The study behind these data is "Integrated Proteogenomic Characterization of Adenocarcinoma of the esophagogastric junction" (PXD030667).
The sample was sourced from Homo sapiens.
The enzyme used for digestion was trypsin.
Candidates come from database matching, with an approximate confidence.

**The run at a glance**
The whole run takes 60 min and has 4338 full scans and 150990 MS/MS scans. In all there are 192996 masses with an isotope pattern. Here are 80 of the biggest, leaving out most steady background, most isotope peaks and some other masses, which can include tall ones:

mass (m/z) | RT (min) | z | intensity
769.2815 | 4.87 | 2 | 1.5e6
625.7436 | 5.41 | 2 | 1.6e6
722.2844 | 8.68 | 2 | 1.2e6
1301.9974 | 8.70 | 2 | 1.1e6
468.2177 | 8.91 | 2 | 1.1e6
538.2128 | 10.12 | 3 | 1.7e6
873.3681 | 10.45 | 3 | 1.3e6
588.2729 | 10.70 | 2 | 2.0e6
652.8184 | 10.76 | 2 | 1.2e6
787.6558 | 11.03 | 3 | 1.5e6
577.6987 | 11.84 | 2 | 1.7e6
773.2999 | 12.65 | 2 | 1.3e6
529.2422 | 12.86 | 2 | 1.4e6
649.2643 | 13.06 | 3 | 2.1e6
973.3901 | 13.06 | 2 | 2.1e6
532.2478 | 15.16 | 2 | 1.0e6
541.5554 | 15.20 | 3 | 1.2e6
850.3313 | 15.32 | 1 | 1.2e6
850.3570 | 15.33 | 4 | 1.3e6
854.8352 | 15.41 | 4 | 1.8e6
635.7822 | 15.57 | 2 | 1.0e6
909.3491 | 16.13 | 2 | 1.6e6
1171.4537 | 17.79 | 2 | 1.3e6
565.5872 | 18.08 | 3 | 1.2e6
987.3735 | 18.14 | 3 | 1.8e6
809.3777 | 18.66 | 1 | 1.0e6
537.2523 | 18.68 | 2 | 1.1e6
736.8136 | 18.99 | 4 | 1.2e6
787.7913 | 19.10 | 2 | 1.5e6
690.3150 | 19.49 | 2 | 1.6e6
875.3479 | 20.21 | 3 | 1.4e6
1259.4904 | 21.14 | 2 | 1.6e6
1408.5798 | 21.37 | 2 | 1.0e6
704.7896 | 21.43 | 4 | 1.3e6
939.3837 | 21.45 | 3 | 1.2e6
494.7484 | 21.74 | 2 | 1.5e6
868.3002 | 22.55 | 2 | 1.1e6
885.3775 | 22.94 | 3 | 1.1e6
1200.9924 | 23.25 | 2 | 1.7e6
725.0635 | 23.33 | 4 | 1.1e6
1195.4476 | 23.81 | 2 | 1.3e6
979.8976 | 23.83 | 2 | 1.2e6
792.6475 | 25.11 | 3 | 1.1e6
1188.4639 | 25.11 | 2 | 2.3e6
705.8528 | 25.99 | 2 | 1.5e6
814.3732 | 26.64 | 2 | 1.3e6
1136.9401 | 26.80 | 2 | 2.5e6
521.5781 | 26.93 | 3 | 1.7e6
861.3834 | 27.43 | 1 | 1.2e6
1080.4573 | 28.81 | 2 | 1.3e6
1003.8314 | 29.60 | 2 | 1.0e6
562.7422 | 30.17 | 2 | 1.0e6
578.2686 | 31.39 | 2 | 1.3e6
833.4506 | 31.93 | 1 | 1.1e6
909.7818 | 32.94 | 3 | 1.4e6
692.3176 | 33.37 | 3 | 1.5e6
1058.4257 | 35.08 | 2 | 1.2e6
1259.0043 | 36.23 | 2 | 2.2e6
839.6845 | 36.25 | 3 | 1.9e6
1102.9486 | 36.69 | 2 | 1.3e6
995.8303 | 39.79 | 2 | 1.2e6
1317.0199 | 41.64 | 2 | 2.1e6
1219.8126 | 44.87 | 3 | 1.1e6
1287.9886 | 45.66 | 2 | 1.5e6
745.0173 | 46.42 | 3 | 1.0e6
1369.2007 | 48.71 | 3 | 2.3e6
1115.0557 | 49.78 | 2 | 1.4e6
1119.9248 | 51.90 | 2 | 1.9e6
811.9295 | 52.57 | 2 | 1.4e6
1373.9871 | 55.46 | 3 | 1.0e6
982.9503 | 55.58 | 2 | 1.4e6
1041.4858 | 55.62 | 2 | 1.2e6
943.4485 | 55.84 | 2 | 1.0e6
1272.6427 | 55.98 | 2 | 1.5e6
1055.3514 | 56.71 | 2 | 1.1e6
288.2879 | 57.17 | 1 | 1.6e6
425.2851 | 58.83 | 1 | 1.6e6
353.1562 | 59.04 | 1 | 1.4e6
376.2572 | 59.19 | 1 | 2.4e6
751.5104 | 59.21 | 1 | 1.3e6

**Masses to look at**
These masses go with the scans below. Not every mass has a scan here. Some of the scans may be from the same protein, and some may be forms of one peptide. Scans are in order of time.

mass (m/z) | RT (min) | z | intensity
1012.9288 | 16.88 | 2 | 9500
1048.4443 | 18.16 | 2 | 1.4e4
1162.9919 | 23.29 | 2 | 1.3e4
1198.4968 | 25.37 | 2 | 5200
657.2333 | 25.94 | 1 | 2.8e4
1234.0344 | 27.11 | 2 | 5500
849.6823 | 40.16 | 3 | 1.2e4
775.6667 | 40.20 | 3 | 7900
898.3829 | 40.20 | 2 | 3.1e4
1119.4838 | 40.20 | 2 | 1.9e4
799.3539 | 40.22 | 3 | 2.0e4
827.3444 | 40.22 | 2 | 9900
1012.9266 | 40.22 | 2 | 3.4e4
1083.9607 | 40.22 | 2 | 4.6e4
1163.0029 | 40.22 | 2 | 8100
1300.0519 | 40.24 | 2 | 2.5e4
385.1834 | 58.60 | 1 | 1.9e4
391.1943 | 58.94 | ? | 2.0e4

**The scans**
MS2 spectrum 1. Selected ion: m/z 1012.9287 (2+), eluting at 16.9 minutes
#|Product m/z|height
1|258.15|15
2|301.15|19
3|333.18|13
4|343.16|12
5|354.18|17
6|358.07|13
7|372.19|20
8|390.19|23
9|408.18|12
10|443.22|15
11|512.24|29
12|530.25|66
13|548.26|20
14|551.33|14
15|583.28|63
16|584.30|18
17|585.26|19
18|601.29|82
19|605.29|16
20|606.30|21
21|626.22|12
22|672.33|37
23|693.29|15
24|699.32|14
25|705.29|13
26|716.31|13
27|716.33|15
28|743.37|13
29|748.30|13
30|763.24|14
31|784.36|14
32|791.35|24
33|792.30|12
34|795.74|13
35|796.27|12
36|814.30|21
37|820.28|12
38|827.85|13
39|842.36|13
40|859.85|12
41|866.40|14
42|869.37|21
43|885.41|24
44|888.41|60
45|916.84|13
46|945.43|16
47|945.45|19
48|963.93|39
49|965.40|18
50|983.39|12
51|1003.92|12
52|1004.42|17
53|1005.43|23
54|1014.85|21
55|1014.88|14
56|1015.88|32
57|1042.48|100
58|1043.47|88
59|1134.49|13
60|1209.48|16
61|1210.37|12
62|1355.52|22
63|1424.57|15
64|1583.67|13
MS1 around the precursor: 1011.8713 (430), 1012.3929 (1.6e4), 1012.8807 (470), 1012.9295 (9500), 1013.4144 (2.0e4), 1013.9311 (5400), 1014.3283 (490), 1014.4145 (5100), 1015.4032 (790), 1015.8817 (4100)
Possible sequences:
1) ASAAAASAASGS(+79.97)PGPGEGSAGGEK | favoured, 65%
2) ASAAAASAAS(+79.97)GSPGPGEGSAGGEK | outside chance, 35%
Protein: Transcription intermediary factor 1-beta (TRIM28, Q13263)
Matched peaks (first sequence):
ion	m/z
y3	333.18
y4	390.19
y6	548.26
y7	605.29
y9	791.35
y10	888.41
y11	945.43
y12	1042.48
y13	1209.48
y16	1424.57
y17 2+	748.30
b4	301.15
b5	372.19
b6	443.22
b7	530.25
b8	601.29
b9	672.33
b12	983.39
y2-H2O	258.15
y8-H2O	716.33
y17-H3PO4 2+	699.32
b5-H2O	354.18
b7-H2O	512.24
b8-H2O	583.28
b12-H3PO4	885.41
precursor-H3PO4 2+	963.93
precursor-H2O 2+	1003.92
precursor-NH3 2+	1004.42

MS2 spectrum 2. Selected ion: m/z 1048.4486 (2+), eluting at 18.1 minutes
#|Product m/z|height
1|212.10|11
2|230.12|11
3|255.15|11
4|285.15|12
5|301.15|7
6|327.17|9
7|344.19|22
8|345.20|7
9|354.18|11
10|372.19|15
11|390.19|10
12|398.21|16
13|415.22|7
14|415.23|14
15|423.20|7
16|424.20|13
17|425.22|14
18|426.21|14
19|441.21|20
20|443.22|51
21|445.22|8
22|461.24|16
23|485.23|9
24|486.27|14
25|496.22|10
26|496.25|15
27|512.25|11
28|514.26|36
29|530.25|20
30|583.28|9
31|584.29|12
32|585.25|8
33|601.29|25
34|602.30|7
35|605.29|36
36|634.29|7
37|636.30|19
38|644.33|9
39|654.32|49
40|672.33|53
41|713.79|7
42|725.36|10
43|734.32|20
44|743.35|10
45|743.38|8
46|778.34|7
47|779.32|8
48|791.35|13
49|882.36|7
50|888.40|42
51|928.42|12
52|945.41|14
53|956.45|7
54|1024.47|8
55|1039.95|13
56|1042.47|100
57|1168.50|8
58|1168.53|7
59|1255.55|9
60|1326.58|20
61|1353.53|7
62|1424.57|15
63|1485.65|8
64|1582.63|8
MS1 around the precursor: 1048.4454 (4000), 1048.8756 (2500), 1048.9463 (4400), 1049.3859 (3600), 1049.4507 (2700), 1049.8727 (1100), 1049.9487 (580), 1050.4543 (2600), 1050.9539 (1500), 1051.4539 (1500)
Possible sequences:
1) AASAAAASAASGS(+79.97)PGPGEGSAGGEK | favoured, 75%
2) AASAAAASAAS(+79.97)GSPGPGEGSAGGEK | outside chance, 20%
Protein: Transcription intermediary factor 1-beta (TRIM28, Q13263)
Matched peaks (first sequence):
ion	m/z
y4	390.19
y5	461.24
y7	605.29
y8	734.32
y9	791.35
y10	888.40
y11	945.41
y12	1042.47
y15	1353.53
y16	1424.57
y18	1582.63
b3	230.12
b4	301.15
b5	372.19
b6	443.22
b7	514.26
b8	601.29
b9	672.33
b10	743.38
y6-H2O	530.25
y12-H2O	1024.47
y14-H3PO4	1168.53
y15-H3PO4	1255.55
y16-H3PO4	1326.58
y19-H3PO4 2+	778.34
y23-H3PO4 2+	928.42
b3-H2O	212.10
b5-H2O	354.18
b6-H2O	425.22
b7-H2O	496.25
b8-H2O	583.28
b9-H2O	654.32
b10-H2O	725.36
b13-H3PO4	956.45
a5	344.19
a6	415.23
a9	644.33
precursor-NH3 2+	1039.95
int AAAA	285.15

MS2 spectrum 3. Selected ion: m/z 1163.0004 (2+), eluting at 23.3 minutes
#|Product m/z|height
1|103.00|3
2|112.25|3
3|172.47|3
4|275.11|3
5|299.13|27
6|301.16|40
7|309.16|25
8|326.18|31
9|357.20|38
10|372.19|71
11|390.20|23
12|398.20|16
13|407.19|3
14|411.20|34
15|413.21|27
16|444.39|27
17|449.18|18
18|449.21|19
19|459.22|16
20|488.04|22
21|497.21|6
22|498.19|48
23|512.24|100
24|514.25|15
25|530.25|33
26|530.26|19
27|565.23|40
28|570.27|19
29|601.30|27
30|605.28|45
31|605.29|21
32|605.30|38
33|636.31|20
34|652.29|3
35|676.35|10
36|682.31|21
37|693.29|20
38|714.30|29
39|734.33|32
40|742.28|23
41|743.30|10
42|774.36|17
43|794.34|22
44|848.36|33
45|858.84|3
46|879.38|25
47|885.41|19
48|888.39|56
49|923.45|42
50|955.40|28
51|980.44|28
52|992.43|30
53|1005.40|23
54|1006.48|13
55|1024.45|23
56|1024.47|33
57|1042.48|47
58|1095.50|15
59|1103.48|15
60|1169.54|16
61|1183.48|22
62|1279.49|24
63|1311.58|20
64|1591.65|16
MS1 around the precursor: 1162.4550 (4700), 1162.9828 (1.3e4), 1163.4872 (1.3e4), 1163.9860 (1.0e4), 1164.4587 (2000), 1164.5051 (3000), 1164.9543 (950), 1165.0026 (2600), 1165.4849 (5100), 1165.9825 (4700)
Possible sequences:
1) SAAAASAAAASAASGS(+79.97)PGPGEGSAGGEK | outside chance, 25%
2) SAAAASAAAASAAS(+79.97)GSPGPGEGSAGGEK | outside chance, 15%
3) SAAAASAAAAS(+79.97)AASGSPGPGEGSAGGEK | outside chance, 5%
Protein: Transcription intermediary factor 1-beta (TRIM28, Q13263), if the peptide is right
Matched peaks (first sequence):
ion	m/z
y4	390.20
y7	605.29
y8	734.33
y10	888.39
y12	1042.48
b5	372.19
b6	459.22
b7	530.25
b8	601.30
b20	1591.65
y12-H2O	1024.47
b7-H2O	512.24

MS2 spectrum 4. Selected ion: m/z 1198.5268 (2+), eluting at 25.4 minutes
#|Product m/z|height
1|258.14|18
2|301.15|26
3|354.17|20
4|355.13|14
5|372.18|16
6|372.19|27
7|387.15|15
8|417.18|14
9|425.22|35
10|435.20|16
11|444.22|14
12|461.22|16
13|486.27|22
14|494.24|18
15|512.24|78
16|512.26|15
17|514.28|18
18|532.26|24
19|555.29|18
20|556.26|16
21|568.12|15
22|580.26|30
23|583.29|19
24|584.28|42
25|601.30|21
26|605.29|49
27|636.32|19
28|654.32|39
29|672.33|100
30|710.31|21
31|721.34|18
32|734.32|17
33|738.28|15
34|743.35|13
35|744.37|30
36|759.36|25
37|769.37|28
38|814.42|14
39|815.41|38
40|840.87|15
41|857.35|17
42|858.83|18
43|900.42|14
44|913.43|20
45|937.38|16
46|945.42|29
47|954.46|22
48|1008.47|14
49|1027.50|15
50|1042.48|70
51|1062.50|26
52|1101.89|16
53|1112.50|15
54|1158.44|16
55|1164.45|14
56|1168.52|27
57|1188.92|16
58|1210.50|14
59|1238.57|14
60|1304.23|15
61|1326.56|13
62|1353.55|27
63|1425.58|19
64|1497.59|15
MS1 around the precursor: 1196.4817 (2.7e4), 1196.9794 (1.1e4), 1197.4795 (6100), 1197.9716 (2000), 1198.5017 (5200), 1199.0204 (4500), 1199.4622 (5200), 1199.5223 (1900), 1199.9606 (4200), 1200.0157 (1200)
Possible sequences:
1) ASAAAASAAAASAASGS(+79.97)PGPGEGSAGGEK | favoured, 75%
2) ASAAAASAAAASAAS(+79.97)GSPGPGEGSAGGEK | outside chance, 10%
Protein: Transcription intermediary factor 1-beta (TRIM28, Q13263)
Matched peaks (first sequence):
ion	m/z
y7	605.29
y8	734.32
y11	945.42
y12	1042.48
y15	1353.55
b4	301.15
b5	372.19
b8	601.30
b9	672.33
b11	814.42
y2-H2O	258.14
y14-H3PO4	1168.52
b5-H2O	354.17
b6-H2O	425.22
b7-H2O	512.24
b8-H2O	583.29
b9-H2O	654.32
b13-H2O	954.46

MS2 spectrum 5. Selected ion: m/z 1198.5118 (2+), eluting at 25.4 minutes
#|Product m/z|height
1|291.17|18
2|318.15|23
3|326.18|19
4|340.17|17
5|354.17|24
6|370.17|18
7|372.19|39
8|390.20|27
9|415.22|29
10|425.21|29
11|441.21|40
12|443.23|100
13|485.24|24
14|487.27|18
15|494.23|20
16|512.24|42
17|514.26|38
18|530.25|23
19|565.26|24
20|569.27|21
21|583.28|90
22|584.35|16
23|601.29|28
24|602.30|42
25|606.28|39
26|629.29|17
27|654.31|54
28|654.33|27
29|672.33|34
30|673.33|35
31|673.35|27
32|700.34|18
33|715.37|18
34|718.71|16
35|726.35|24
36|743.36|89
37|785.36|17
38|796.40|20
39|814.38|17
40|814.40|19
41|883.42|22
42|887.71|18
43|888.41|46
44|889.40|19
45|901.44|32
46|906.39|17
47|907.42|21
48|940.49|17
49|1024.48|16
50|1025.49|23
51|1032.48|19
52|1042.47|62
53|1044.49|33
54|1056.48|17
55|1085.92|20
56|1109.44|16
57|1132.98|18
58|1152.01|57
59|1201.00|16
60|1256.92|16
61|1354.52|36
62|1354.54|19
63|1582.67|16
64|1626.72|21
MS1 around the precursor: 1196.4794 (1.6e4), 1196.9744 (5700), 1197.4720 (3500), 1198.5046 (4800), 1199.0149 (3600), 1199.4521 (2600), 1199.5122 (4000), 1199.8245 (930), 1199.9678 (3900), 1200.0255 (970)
Possible sequences:
1) ASAAAASAAAASAASGS(+79.97)PGPGEGSAGGEK | uncertain, 60%
2) ASAAAASAAAASAAS(+79.97)GSPGPGEGSAGGEK | outside chance, 25%
3) ASAAAASAAAAS(+79.97)AASGSPGPGEGSAGGEK | outside chance, 5%
Protein: Transcription intermediary factor 1-beta (TRIM28, Q13263)
Matched peaks (first sequence):
ion	m/z
y4	390.20
y10	888.41
y12	1042.47
y18	1582.67
b5	372.19
b6	443.23
b7	530.25
b8	601.29
b9	672.33
b10	743.36
b11	814.40
b12	901.44
b17	1354.54
y12-H2O	1024.48
y20-H3PO4	1626.72
b5-H2O	354.17
b6-H2O	425.21
b7-H2O	512.24
b8-H2O	583.28
b9-H2O	654.31
b11-H2O	796.40
b12-H2O	883.42
b14-H2O	1025.49
a10	715.37

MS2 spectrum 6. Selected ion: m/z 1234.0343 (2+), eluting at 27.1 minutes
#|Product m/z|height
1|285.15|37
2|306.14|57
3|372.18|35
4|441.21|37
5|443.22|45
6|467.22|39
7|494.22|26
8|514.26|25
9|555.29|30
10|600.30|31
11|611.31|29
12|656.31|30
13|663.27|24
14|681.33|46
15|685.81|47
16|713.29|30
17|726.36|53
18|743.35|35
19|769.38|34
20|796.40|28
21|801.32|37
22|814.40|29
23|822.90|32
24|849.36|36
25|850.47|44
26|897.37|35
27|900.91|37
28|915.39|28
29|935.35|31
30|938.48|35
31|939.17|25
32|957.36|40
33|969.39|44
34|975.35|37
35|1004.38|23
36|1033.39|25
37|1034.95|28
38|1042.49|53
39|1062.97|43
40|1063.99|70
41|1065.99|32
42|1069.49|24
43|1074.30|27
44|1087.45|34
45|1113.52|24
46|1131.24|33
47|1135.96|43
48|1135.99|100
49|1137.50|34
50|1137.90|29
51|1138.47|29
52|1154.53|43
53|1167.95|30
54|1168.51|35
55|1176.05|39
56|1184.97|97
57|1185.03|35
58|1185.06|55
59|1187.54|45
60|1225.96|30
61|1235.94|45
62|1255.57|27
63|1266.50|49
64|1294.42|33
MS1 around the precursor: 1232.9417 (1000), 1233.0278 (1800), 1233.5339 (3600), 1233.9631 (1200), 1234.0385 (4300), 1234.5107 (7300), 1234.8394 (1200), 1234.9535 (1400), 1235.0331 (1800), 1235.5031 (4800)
Possible sequences:
1) AASAAAASAAAASAASGS(+79.97)PGPGEGSAGGEK | outside chance, 35%
2) AASAAAASAAAASAASGSPGPGEGS(+79.97)AGGEK | outside chance, 20%
Protein: Transcription intermediary factor 1-beta (TRIM28, Q13263), if the peptide is right
Matched peaks (first sequence):
ion	m/z
y12	1042.49
y14	1266.50
b7	514.26
b11	814.40
y14-H3PO4	1168.51
y15-H3PO4	1255.57
b11-H2O	796.40
precursor-H3PO4 2+	1185.06

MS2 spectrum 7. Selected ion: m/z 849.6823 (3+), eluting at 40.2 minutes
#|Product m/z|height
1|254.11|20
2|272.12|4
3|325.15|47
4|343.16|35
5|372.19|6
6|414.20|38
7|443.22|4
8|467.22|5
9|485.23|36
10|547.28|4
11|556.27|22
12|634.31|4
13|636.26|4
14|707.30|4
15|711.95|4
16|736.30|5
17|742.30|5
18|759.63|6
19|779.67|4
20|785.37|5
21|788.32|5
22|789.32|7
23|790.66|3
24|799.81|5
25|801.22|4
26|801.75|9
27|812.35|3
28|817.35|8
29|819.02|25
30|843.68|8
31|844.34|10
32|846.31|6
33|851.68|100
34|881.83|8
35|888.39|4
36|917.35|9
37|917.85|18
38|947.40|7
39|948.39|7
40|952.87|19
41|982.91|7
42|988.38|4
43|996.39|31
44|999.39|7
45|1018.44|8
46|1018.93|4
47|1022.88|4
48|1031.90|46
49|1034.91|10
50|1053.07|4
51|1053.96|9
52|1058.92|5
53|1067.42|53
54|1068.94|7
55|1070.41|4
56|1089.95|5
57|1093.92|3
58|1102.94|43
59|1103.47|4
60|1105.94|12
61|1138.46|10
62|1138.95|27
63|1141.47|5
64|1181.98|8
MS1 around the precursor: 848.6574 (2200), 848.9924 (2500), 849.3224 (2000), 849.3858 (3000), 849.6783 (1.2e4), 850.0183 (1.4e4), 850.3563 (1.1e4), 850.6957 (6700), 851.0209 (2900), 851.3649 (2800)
Possible sequences:
1) AASAAAAS(+79.97)AAAASAASGSPGPGEGS(+79.97)AGGEK | outside chance, 30%
2) AASAAAAS(+79.97)AAAASAASGS(+79.97)PGPGEGSAGGEK | outside chance, 10%
Protein: Transcription intermediary factor 1-beta (TRIM28, Q13263), if the peptide is right
Matched peaks (first sequence):
ion	m/z
b5	372.19
b6	443.22
b12-H2O	947.40
precursor-H2O 3+	843.68

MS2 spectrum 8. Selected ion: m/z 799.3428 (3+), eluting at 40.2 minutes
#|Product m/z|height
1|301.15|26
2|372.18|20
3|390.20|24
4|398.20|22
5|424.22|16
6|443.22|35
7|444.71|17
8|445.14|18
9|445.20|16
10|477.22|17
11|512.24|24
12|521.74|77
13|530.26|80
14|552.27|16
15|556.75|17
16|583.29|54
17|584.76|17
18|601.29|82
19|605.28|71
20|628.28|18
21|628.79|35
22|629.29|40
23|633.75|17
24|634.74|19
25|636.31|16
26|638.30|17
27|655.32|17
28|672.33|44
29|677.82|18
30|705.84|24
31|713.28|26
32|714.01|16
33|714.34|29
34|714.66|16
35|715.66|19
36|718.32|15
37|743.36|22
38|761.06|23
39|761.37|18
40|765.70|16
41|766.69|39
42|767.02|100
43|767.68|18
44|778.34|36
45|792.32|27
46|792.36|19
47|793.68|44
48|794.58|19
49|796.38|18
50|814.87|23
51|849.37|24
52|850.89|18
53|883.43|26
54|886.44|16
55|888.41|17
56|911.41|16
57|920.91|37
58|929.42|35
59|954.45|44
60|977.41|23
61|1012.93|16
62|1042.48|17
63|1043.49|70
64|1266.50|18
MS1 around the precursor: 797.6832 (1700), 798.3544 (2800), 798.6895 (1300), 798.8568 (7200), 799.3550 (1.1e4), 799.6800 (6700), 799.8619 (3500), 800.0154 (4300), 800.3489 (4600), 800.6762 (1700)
Possible sequences:
1) ASAAAASAAAASAASGS(+79.97)PGPGEGSAGGEK | probable, 85%
Protein: Transcription intermediary factor 1-beta (TRIM28, Q13263)
Matched peaks:
ion	m/z
y4	390.20
y7	605.28
y10	888.41
y10 2+	444.71
y12	1042.48
y12 2+	521.74
y14	1266.50
y14 2+	633.75
y23 2+	977.41
y24 2+	1012.93
b4	301.15
b5	372.18
b6	443.22
b7	530.26
b8	601.29
b9	672.33
b10	743.36
y14-H3PO4 2+	584.76
y15-H3PO4 2+	628.28
y19-H3PO4 2+	778.34
y21-H3PO4 2+	849.37
b7-H2O	512.24
b8-H2O	583.29
b11-H2O	796.38
b12-H2O	883.43
b13-H2O	954.45
precursor-H3PO4 3+	766.69
precursor-NH3 3+	793.68
precursor-H3PO4 3+ 13C	767.02

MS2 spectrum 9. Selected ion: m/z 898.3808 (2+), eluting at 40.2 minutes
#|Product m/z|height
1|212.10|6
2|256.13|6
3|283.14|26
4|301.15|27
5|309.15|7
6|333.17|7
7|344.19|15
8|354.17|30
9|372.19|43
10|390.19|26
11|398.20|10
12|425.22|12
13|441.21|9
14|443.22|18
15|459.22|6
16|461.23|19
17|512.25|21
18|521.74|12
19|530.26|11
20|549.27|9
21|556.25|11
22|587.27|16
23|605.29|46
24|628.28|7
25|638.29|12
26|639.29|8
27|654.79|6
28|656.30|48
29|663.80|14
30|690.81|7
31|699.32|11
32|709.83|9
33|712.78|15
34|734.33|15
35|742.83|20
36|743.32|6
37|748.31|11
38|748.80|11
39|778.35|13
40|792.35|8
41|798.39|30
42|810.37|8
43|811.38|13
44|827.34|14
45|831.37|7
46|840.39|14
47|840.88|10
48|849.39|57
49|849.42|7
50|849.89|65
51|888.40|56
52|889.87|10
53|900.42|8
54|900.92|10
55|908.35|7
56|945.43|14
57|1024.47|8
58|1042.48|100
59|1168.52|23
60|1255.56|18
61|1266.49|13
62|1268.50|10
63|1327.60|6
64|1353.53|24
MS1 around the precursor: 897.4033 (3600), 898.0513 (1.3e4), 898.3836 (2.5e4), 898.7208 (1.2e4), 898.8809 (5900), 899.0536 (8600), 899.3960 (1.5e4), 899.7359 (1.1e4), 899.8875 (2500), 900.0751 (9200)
Relative to scan 8, the neutral mass is about 600.26 Da lighter. Shared peaks include that scan's y4, y7, y10, y12, y12 2+ and y14. Shifted by that mass, divided by the ion's charge: that scan's y24 2+ to 712.78 (y16 2+ here).
Possible sequences:
1) AAASAASGS(+79.97)PGPGEGSAGGEK | secure, 99%
Protein: Transcription intermediary factor 1-beta (TRIM28, Q13263)
Matched peaks:
ion	m/z
y3	333.17
y4	390.19
y5	461.23
y7	605.29
y8	734.33
y10	888.40
y11	945.43
y12	1042.48
y12 2+	521.74
y14	1266.49
y15	1353.53
y16 2+	712.78
y17 2+	748.31
y19 2+	827.34
b4	301.15
b5	372.19
b6	443.22
b7	530.26
b8	587.27
b11	908.35
y12-H2O	1024.47
y13-H3PO4 2+	556.25
y14-H3PO4	1168.52
y15-H3PO4	1255.56
y15-H3PO4 2+	628.28
y16-H3PO4 2+	663.80
y17-H3PO4 2+	699.32
y18-H3PO4 2+	742.83
y19-H3PO4 2+	778.35
b4-H2O	283.14
b5-H2O	354.17
b6-H2O	425.22
b7-H2O	512.25
b9-H3PO4	656.30
b11-H3PO4	810.37
a5	344.19
precursor-H3PO4 2+	849.39
precursor-NH3 2+	889.87
int GPG	212.10
int PGPG	309.15
precursor-H3PO4 2+ 13C	849.89

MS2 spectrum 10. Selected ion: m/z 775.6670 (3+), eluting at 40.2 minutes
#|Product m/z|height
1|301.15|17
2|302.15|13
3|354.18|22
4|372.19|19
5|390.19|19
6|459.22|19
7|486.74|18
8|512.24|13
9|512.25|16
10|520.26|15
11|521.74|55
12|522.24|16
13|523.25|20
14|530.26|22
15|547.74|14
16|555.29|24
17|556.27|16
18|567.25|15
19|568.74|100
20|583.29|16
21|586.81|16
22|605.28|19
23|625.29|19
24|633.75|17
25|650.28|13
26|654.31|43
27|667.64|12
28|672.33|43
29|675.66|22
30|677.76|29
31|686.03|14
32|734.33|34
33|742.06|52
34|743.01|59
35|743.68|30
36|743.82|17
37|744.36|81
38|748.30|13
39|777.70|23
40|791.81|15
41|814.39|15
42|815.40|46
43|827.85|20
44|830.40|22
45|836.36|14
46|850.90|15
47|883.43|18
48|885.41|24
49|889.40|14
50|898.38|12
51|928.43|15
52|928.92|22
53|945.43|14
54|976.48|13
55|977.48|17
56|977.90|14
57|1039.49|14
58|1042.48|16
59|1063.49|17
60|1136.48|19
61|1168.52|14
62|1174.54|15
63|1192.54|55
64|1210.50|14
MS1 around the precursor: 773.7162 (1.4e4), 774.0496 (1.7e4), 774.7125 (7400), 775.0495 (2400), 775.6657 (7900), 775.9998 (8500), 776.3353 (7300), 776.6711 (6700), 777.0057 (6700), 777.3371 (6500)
Relative to scan 8, this peptide measures about 71.03 Da lighter. The peaks in common include scan 8's y4, y7, y12, y12 2+ and y14 2+. Shifted by that mass: scan 8's b5 to 301.15 (b4 here), b6 to 372.19 (b5 here), b7 to 459.22 (b6 here), b8 to 530.26 (b7 here), b10 to 672.33 (b9 here).
Possible sequences:
1) SAAAASAAAASAASGS(+79.97)PGPGEGSAGGEK | favoured, 80%
2) SAAAASAAAASAAS(+79.97)GSPGPGEGSAGGEK | outside chance, 10%
Protein: Transcription intermediary factor 1-beta (TRIM28, Q13263)
Matched peaks (first sequence):
ion	m/z
y4	390.19
y7	605.28
y8	734.33
y11	945.43
y12	1042.48
y12 2+	521.74
y14 2+	633.75
y17 2+	748.30
y18 2+	791.81
y21 2+	898.38
b4	301.15
b5	372.19
b6	459.22
b7	530.26
b9	672.33
b11	830.40
y14-H3PO4	1168.52
y23-H3PO4 2+	928.43
b5-H2O	354.18
b7-H2O	512.24
b8-H2O	583.29
b9-H2O	654.31
b12-H2O	883.43
precursor-H3PO4 3+	743.01
y23-H3PO4 2+ 13C	928.92

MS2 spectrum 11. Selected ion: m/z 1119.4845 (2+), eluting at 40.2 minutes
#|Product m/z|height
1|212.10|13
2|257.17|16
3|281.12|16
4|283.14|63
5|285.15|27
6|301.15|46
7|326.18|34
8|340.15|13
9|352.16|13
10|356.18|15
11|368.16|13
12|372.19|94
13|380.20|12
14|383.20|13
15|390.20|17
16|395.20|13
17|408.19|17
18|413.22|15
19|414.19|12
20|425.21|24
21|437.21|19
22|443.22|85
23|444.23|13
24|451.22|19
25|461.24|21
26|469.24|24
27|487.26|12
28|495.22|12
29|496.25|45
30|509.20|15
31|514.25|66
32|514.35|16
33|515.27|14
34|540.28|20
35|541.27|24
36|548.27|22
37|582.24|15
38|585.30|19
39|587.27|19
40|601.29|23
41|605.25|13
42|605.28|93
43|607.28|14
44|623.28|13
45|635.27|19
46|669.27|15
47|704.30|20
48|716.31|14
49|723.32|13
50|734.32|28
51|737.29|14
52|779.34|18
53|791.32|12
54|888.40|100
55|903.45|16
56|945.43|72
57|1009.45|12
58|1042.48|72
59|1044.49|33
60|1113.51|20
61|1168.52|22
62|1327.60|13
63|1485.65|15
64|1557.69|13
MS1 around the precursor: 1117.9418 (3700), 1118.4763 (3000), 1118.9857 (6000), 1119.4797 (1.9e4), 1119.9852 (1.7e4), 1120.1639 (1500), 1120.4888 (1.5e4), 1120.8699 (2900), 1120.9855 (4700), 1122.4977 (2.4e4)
Against scan 8, the neutral mass is about 158.05 Da lighter. Recurring here: that scan's y4, y7, y10 and y12. Shifted by that mass: that scan's b10 to 585.30 (b8 here).
Possible sequences:
1) AAAASAAAASAASGS(+79.97)PGPGEGSAGGEK | favoured, 75%
2) AAAASAAAASAAS(+79.97)GSPGPGEGSAGGEK | outside chance, 20%
3) AAAASAAAAS(+79.97)AASGSPGPGEGSAGGEK | outside chance, 5%
Protein: Transcription intermediary factor 1-beta (TRIM28, Q13263)
Matched peaks (first sequence):
ion	m/z
y4	390.20
y5	461.24
y6	548.27
y7	605.28
y8	734.32
y10	888.40
y11	945.43
y12	1042.48
y13 2+	605.25
b4	285.15
b5	372.19
b6	443.22
b7	514.25
b8	585.30
y7-H2O	587.27
y8-H2O	716.31
y14-H3PO4	1168.52
b6-H2O	425.21
b7-H2O	496.25
int AAAS	301.15
int PGPGEG	495.22

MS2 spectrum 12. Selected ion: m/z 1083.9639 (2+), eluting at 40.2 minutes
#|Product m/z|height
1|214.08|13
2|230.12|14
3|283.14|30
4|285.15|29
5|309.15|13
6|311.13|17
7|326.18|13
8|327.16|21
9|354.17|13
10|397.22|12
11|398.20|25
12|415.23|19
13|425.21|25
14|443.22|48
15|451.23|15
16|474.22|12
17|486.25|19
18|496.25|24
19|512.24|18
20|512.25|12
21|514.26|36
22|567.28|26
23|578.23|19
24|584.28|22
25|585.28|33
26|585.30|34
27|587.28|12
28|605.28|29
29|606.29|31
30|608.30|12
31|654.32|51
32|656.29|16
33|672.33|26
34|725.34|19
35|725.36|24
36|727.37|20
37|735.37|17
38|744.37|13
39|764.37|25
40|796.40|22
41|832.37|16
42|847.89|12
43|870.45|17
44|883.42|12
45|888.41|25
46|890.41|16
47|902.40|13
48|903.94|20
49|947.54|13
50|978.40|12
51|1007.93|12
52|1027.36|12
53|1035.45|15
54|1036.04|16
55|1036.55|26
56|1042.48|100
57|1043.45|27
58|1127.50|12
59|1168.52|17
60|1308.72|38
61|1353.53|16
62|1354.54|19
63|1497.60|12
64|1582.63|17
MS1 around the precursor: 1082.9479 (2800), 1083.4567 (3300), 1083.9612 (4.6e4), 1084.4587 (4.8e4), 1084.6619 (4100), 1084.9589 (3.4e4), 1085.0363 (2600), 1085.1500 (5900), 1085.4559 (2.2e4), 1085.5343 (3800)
Against scan 8, the neutral mass is about 229.09 Da lighter. Recurring here: scan 8's y7, y10 and y12. Shifted by that mass: scan 8's b9 to 443.22 (b6 here), b10 to 514.26 (b7 here).
Possible sequences:
1) AAASAAAASAASGS(+79.97)PGPGEGSAGGEK | probable, 85%
Protein: Transcription intermediary factor 1-beta (TRIM28, Q13263)
Matched peaks:
ion	m/z
y7	605.28
y10	888.41
y12	1042.48
y15	1353.53
y18	1582.63
b6	443.22
b7	514.26
b8	585.30
b9	672.33
y7-H2O	587.28
y14-H3PO4	1168.52
b4-H2O	283.14
b5-H2O	354.17
b6-H2O	425.21
b7-H2O	496.25
b8-H2O	567.28
b9-H2O	654.32
b10-H2O	725.36
b11-H2O	796.40
b12-H2O	883.42
a6	415.23
int AAAA	285.15
y15 13C	1354.54

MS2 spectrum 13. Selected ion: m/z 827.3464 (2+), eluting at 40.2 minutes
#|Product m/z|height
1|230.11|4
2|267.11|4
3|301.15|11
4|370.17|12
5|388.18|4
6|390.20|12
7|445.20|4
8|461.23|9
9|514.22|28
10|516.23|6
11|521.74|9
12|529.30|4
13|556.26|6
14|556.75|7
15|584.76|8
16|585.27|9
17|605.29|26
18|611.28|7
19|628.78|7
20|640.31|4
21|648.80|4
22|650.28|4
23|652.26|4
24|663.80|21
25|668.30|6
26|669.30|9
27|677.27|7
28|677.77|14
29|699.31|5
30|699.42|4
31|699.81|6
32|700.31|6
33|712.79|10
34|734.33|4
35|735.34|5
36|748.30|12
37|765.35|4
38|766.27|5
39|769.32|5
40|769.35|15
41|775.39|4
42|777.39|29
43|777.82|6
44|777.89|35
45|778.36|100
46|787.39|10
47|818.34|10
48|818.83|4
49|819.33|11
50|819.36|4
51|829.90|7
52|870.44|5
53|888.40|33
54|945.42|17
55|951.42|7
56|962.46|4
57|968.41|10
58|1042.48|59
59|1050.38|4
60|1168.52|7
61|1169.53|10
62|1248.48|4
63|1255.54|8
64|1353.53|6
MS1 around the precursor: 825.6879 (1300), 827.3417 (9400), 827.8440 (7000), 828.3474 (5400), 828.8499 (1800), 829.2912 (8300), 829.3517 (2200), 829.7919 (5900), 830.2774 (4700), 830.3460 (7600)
Against scan 9, the neutral mass is about 142.07 Da lighter. Recurring here: scan 9's y8, y10, y11, y12, y12 2+, y15, y16 2+ and y17 2+. Moved by the same mass: that scan's b5 to 230.11 (b3 here), b6 to 301.15 (b4 here), b7 to 388.18 (b5 here), b8 to 445.20 (b6 here), b11 to 766.27 (b9 here).
Possible sequences:
1) ASAASGS(+79.97)PGPGEGSAGGEK | secure, 99%
Protein: Transcription intermediary factor 1-beta (TRIM28, Q13263)
Matched peaks:
ion	m/z
y4	390.20
y5	461.23
y7	605.29
y8	734.33
y10	888.40
y11	945.42
y12	1042.48
y12 2+	521.74
y15	1353.53
y15 2+	677.27
y16 2+	712.79
y17 2+	748.30
b3	230.11
b4	301.15
b5	388.18
b6	445.20
b9	766.27
y13-H3PO4 2+	556.26
y14-H3PO4	1168.52
y14-H2O	1248.48
y14-H3PO4 2+	584.76
y16-H3PO4 2+	663.80
y17-H3PO4 2+	699.31
b5-H2O	370.17
b7-H3PO4	514.22
b8-H3PO4	611.28
b9-H3PO4	668.30
b10-H3PO4	765.35
b12-H3PO4	951.42
precursor-H2O 2+	818.34
precursor-NH3 2+	818.83
y13-H3PO4 2+ 13C	556.75
y14-H3PO4 2+ 13C	585.27

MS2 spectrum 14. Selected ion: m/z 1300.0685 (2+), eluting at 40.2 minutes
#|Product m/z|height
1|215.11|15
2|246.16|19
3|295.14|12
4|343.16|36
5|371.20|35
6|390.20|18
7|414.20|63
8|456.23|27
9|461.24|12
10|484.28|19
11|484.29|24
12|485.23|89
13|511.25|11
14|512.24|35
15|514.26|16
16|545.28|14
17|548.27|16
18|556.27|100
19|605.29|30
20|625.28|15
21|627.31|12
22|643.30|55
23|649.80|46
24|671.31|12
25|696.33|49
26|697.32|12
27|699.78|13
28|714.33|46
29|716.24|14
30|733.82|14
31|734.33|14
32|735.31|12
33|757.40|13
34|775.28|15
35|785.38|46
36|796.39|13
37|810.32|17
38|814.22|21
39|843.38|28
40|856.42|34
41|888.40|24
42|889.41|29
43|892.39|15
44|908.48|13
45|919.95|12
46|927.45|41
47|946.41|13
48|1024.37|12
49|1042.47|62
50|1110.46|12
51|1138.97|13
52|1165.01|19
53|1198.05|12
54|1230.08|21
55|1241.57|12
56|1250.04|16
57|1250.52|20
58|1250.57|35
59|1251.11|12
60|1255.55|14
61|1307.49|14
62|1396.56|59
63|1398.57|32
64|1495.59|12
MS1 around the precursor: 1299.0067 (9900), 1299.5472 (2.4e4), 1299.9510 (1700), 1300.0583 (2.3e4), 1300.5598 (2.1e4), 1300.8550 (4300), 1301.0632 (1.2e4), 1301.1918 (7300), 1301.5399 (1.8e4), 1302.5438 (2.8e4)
Possible sequences:
1) MAASAAAASAAAASAASGS(+79.97)PGPGEGSAGGEK as its M+1 isotope | favoured, 65%
2) MAASAAAASAAAASAAS(+79.97)GSPGPGEGSAGGEK as its M+1 isotope | outside chance, 20%
Protein: Transcription intermediary factor 1-beta (TRIM28, Q13263)
Matched peaks (first sequence):
ion	m/z
y4	390.20
y5	461.24
y6	548.27
y7	605.29
y8	734.33
y10	888.40
y12	1042.47
y17	1495.59
y15-H3PO4	1255.55
b9-H2O	714.33
b12-H2O	927.45
precursor-H3PO4 2+	1250.57
y10 13C	889.41

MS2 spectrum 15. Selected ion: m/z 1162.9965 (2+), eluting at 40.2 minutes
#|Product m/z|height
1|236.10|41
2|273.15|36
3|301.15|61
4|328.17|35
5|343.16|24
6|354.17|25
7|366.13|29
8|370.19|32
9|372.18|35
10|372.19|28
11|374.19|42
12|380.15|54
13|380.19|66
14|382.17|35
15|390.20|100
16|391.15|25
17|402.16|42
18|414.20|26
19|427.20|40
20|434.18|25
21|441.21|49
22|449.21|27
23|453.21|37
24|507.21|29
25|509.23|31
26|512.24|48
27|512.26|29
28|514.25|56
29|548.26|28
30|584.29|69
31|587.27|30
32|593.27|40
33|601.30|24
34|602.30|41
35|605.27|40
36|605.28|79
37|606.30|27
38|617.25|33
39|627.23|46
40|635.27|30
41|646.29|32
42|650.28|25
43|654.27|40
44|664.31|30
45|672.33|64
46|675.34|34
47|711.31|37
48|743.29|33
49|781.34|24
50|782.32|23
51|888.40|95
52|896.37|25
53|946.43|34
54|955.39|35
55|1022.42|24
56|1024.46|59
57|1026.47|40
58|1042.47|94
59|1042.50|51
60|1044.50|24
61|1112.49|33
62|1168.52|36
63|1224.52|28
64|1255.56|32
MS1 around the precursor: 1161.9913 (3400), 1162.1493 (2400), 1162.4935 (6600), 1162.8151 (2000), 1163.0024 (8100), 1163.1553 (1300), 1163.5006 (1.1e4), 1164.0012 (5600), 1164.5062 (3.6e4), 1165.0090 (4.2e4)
Compared with scan 8, this peptide measures about 71.03 Da lighter. Recurring here: scan 8's y4, y7, y10 and y12. Moved by the same mass: scan 8's b6 to 372.19 (b5 here), b9 to 601.30 (b8 here), b10 to 672.33 (b9 here).
Possible sequences:
1) SAAAASAAAASAASGS(+79.97)PGPGEGSAGGEK | probable, 85%
Protein: Transcription intermediary factor 1-beta (TRIM28, Q13263)
Matched peaks:
ion	m/z
y4	390.20
y6	548.26
y7	605.28
y10	888.40
y12	1042.47
b4	301.15
b5	372.19
b8	601.30
b9	672.33
y7-H2O	587.27
y12-H2O	1024.46
y14-H3PO4	1168.52
y15-H3PO4	1255.56
b5-H2O	354.17
b6-H2O	441.21
b7-H2O	512.24

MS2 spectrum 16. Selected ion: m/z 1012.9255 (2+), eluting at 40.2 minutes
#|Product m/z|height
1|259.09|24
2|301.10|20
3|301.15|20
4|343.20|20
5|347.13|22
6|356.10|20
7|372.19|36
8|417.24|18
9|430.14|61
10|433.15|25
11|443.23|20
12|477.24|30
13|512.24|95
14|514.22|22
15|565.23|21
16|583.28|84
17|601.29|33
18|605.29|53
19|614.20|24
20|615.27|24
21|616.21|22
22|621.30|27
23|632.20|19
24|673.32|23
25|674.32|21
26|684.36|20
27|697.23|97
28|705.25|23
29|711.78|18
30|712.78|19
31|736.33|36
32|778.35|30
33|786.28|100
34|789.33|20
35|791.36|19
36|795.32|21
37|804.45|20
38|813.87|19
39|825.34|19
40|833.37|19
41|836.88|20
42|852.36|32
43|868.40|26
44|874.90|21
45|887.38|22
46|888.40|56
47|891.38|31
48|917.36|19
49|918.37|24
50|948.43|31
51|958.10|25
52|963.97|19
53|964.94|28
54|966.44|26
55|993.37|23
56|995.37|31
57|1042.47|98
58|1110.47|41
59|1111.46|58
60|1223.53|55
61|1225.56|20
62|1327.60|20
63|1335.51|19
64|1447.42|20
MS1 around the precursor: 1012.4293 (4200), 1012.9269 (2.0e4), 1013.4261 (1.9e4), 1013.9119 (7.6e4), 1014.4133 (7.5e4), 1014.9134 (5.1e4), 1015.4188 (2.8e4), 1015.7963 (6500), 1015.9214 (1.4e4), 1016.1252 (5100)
Relative to scan 12, this peptide measures about 142.08 Da lighter. The two peak together, so the shorter may have broken off the longer in the ion source. The peaks in common include that scan's y7, y10 and y12. Moved by the same mass: scan 12's b6 to 301.15 (b4 here), b7 to 372.19 (b5 here), b8 to 443.23 (b6 here).
Possible sequences:
1) ASAAAASAASGS(+79.97)PGPGEGSAGGEK | uncertain, 55%
2) ASAAAASAAS(+79.97)GSPGPGEGSAGGEK | outside chance, 30%
Protein: Transcription intermediary factor 1-beta (TRIM28, Q13263)
Matched peaks (first sequence):
ion	m/z
y7	605.29
y9	791.36
y10	888.40
y12	1042.47
y16 2+	712.78
b4	301.15
b5	372.19
b6	443.23
b8	601.29
y15-H2O	1335.51
y19-H3PO4 2+	778.35
y20-H3PO4 2+	813.87
b7-H2O	512.24
b8-H2O	583.28

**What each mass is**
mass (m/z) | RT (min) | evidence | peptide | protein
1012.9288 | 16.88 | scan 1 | ASAAAASAASGS(+79.97)PGPGEGSAGGEK (site uncertain) | TRIM28
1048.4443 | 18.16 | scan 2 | AASAAAASAASGS(+79.97)PGPGEGSAGGEK (site uncertain) | TRIM28
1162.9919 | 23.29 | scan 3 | SAAAASAAAASAASGS(+79.97)PGPGEGSAGGEK (only a guess) | TRIM28, if the peptide is right
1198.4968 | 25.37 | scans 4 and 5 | ASAAAASAAAASAASGS(+79.97)PGPGEGSAGGEK (site uncertain) | TRIM28
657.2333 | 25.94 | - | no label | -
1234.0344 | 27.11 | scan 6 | AASAAAASAAAASAASGS(+79.97)PGPGEGSAGGEK (only a guess) | TRIM28, if the peptide is right
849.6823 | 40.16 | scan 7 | AASAAAAS(+79.97)AAAASAASGSPGPGEGS(+79.97)AGGEK (only a guess) | TRIM28, if the peptide is right
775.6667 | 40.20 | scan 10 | SAAAASAAAASAASGS(+79.97)PGPGEGSAGGEK (site uncertain) | TRIM28
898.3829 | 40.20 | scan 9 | AAASAASGS(+79.97)PGPGEGSAGGEK | TRIM28
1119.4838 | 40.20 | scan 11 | AAAASAAAASAASGS(+79.97)PGPGEGSAGGEK (site uncertain) | TRIM28
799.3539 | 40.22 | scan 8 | ASAAAASAAAASAASGS(+79.97)PGPGEGSAGGEK | TRIM28
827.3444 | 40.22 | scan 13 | ASAASGS(+79.97)PGPGEGSAGGEK | TRIM28
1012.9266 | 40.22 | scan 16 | ASAAAASAASGS(+79.97)PGPGEGSAGGEK (site uncertain) | TRIM28
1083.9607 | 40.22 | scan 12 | AAASAAAASAASGS(+79.97)PGPGEGSAGGEK | TRIM28
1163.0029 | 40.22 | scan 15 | SAAAASAAAASAASGS(+79.97)PGPGEGSAGGEK | TRIM28
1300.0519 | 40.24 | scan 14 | MAASAAAASAAAASAASGS(+79.97)PGPGEGSAGGEK as its M+1 isotope (site uncertain) | TRIM28
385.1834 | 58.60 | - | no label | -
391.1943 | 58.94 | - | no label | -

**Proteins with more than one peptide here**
- Scans 1, 2, 4, 5, 8, 9, 10, 11, 12, 13, 14, 15 and 16: 9 peptides of Transcription intermediary factor 1-beta (TRIM28, Q13263). These scans cover residues 1-31 of its 835 residues. Scans 3, 6 and 7 may belong here too.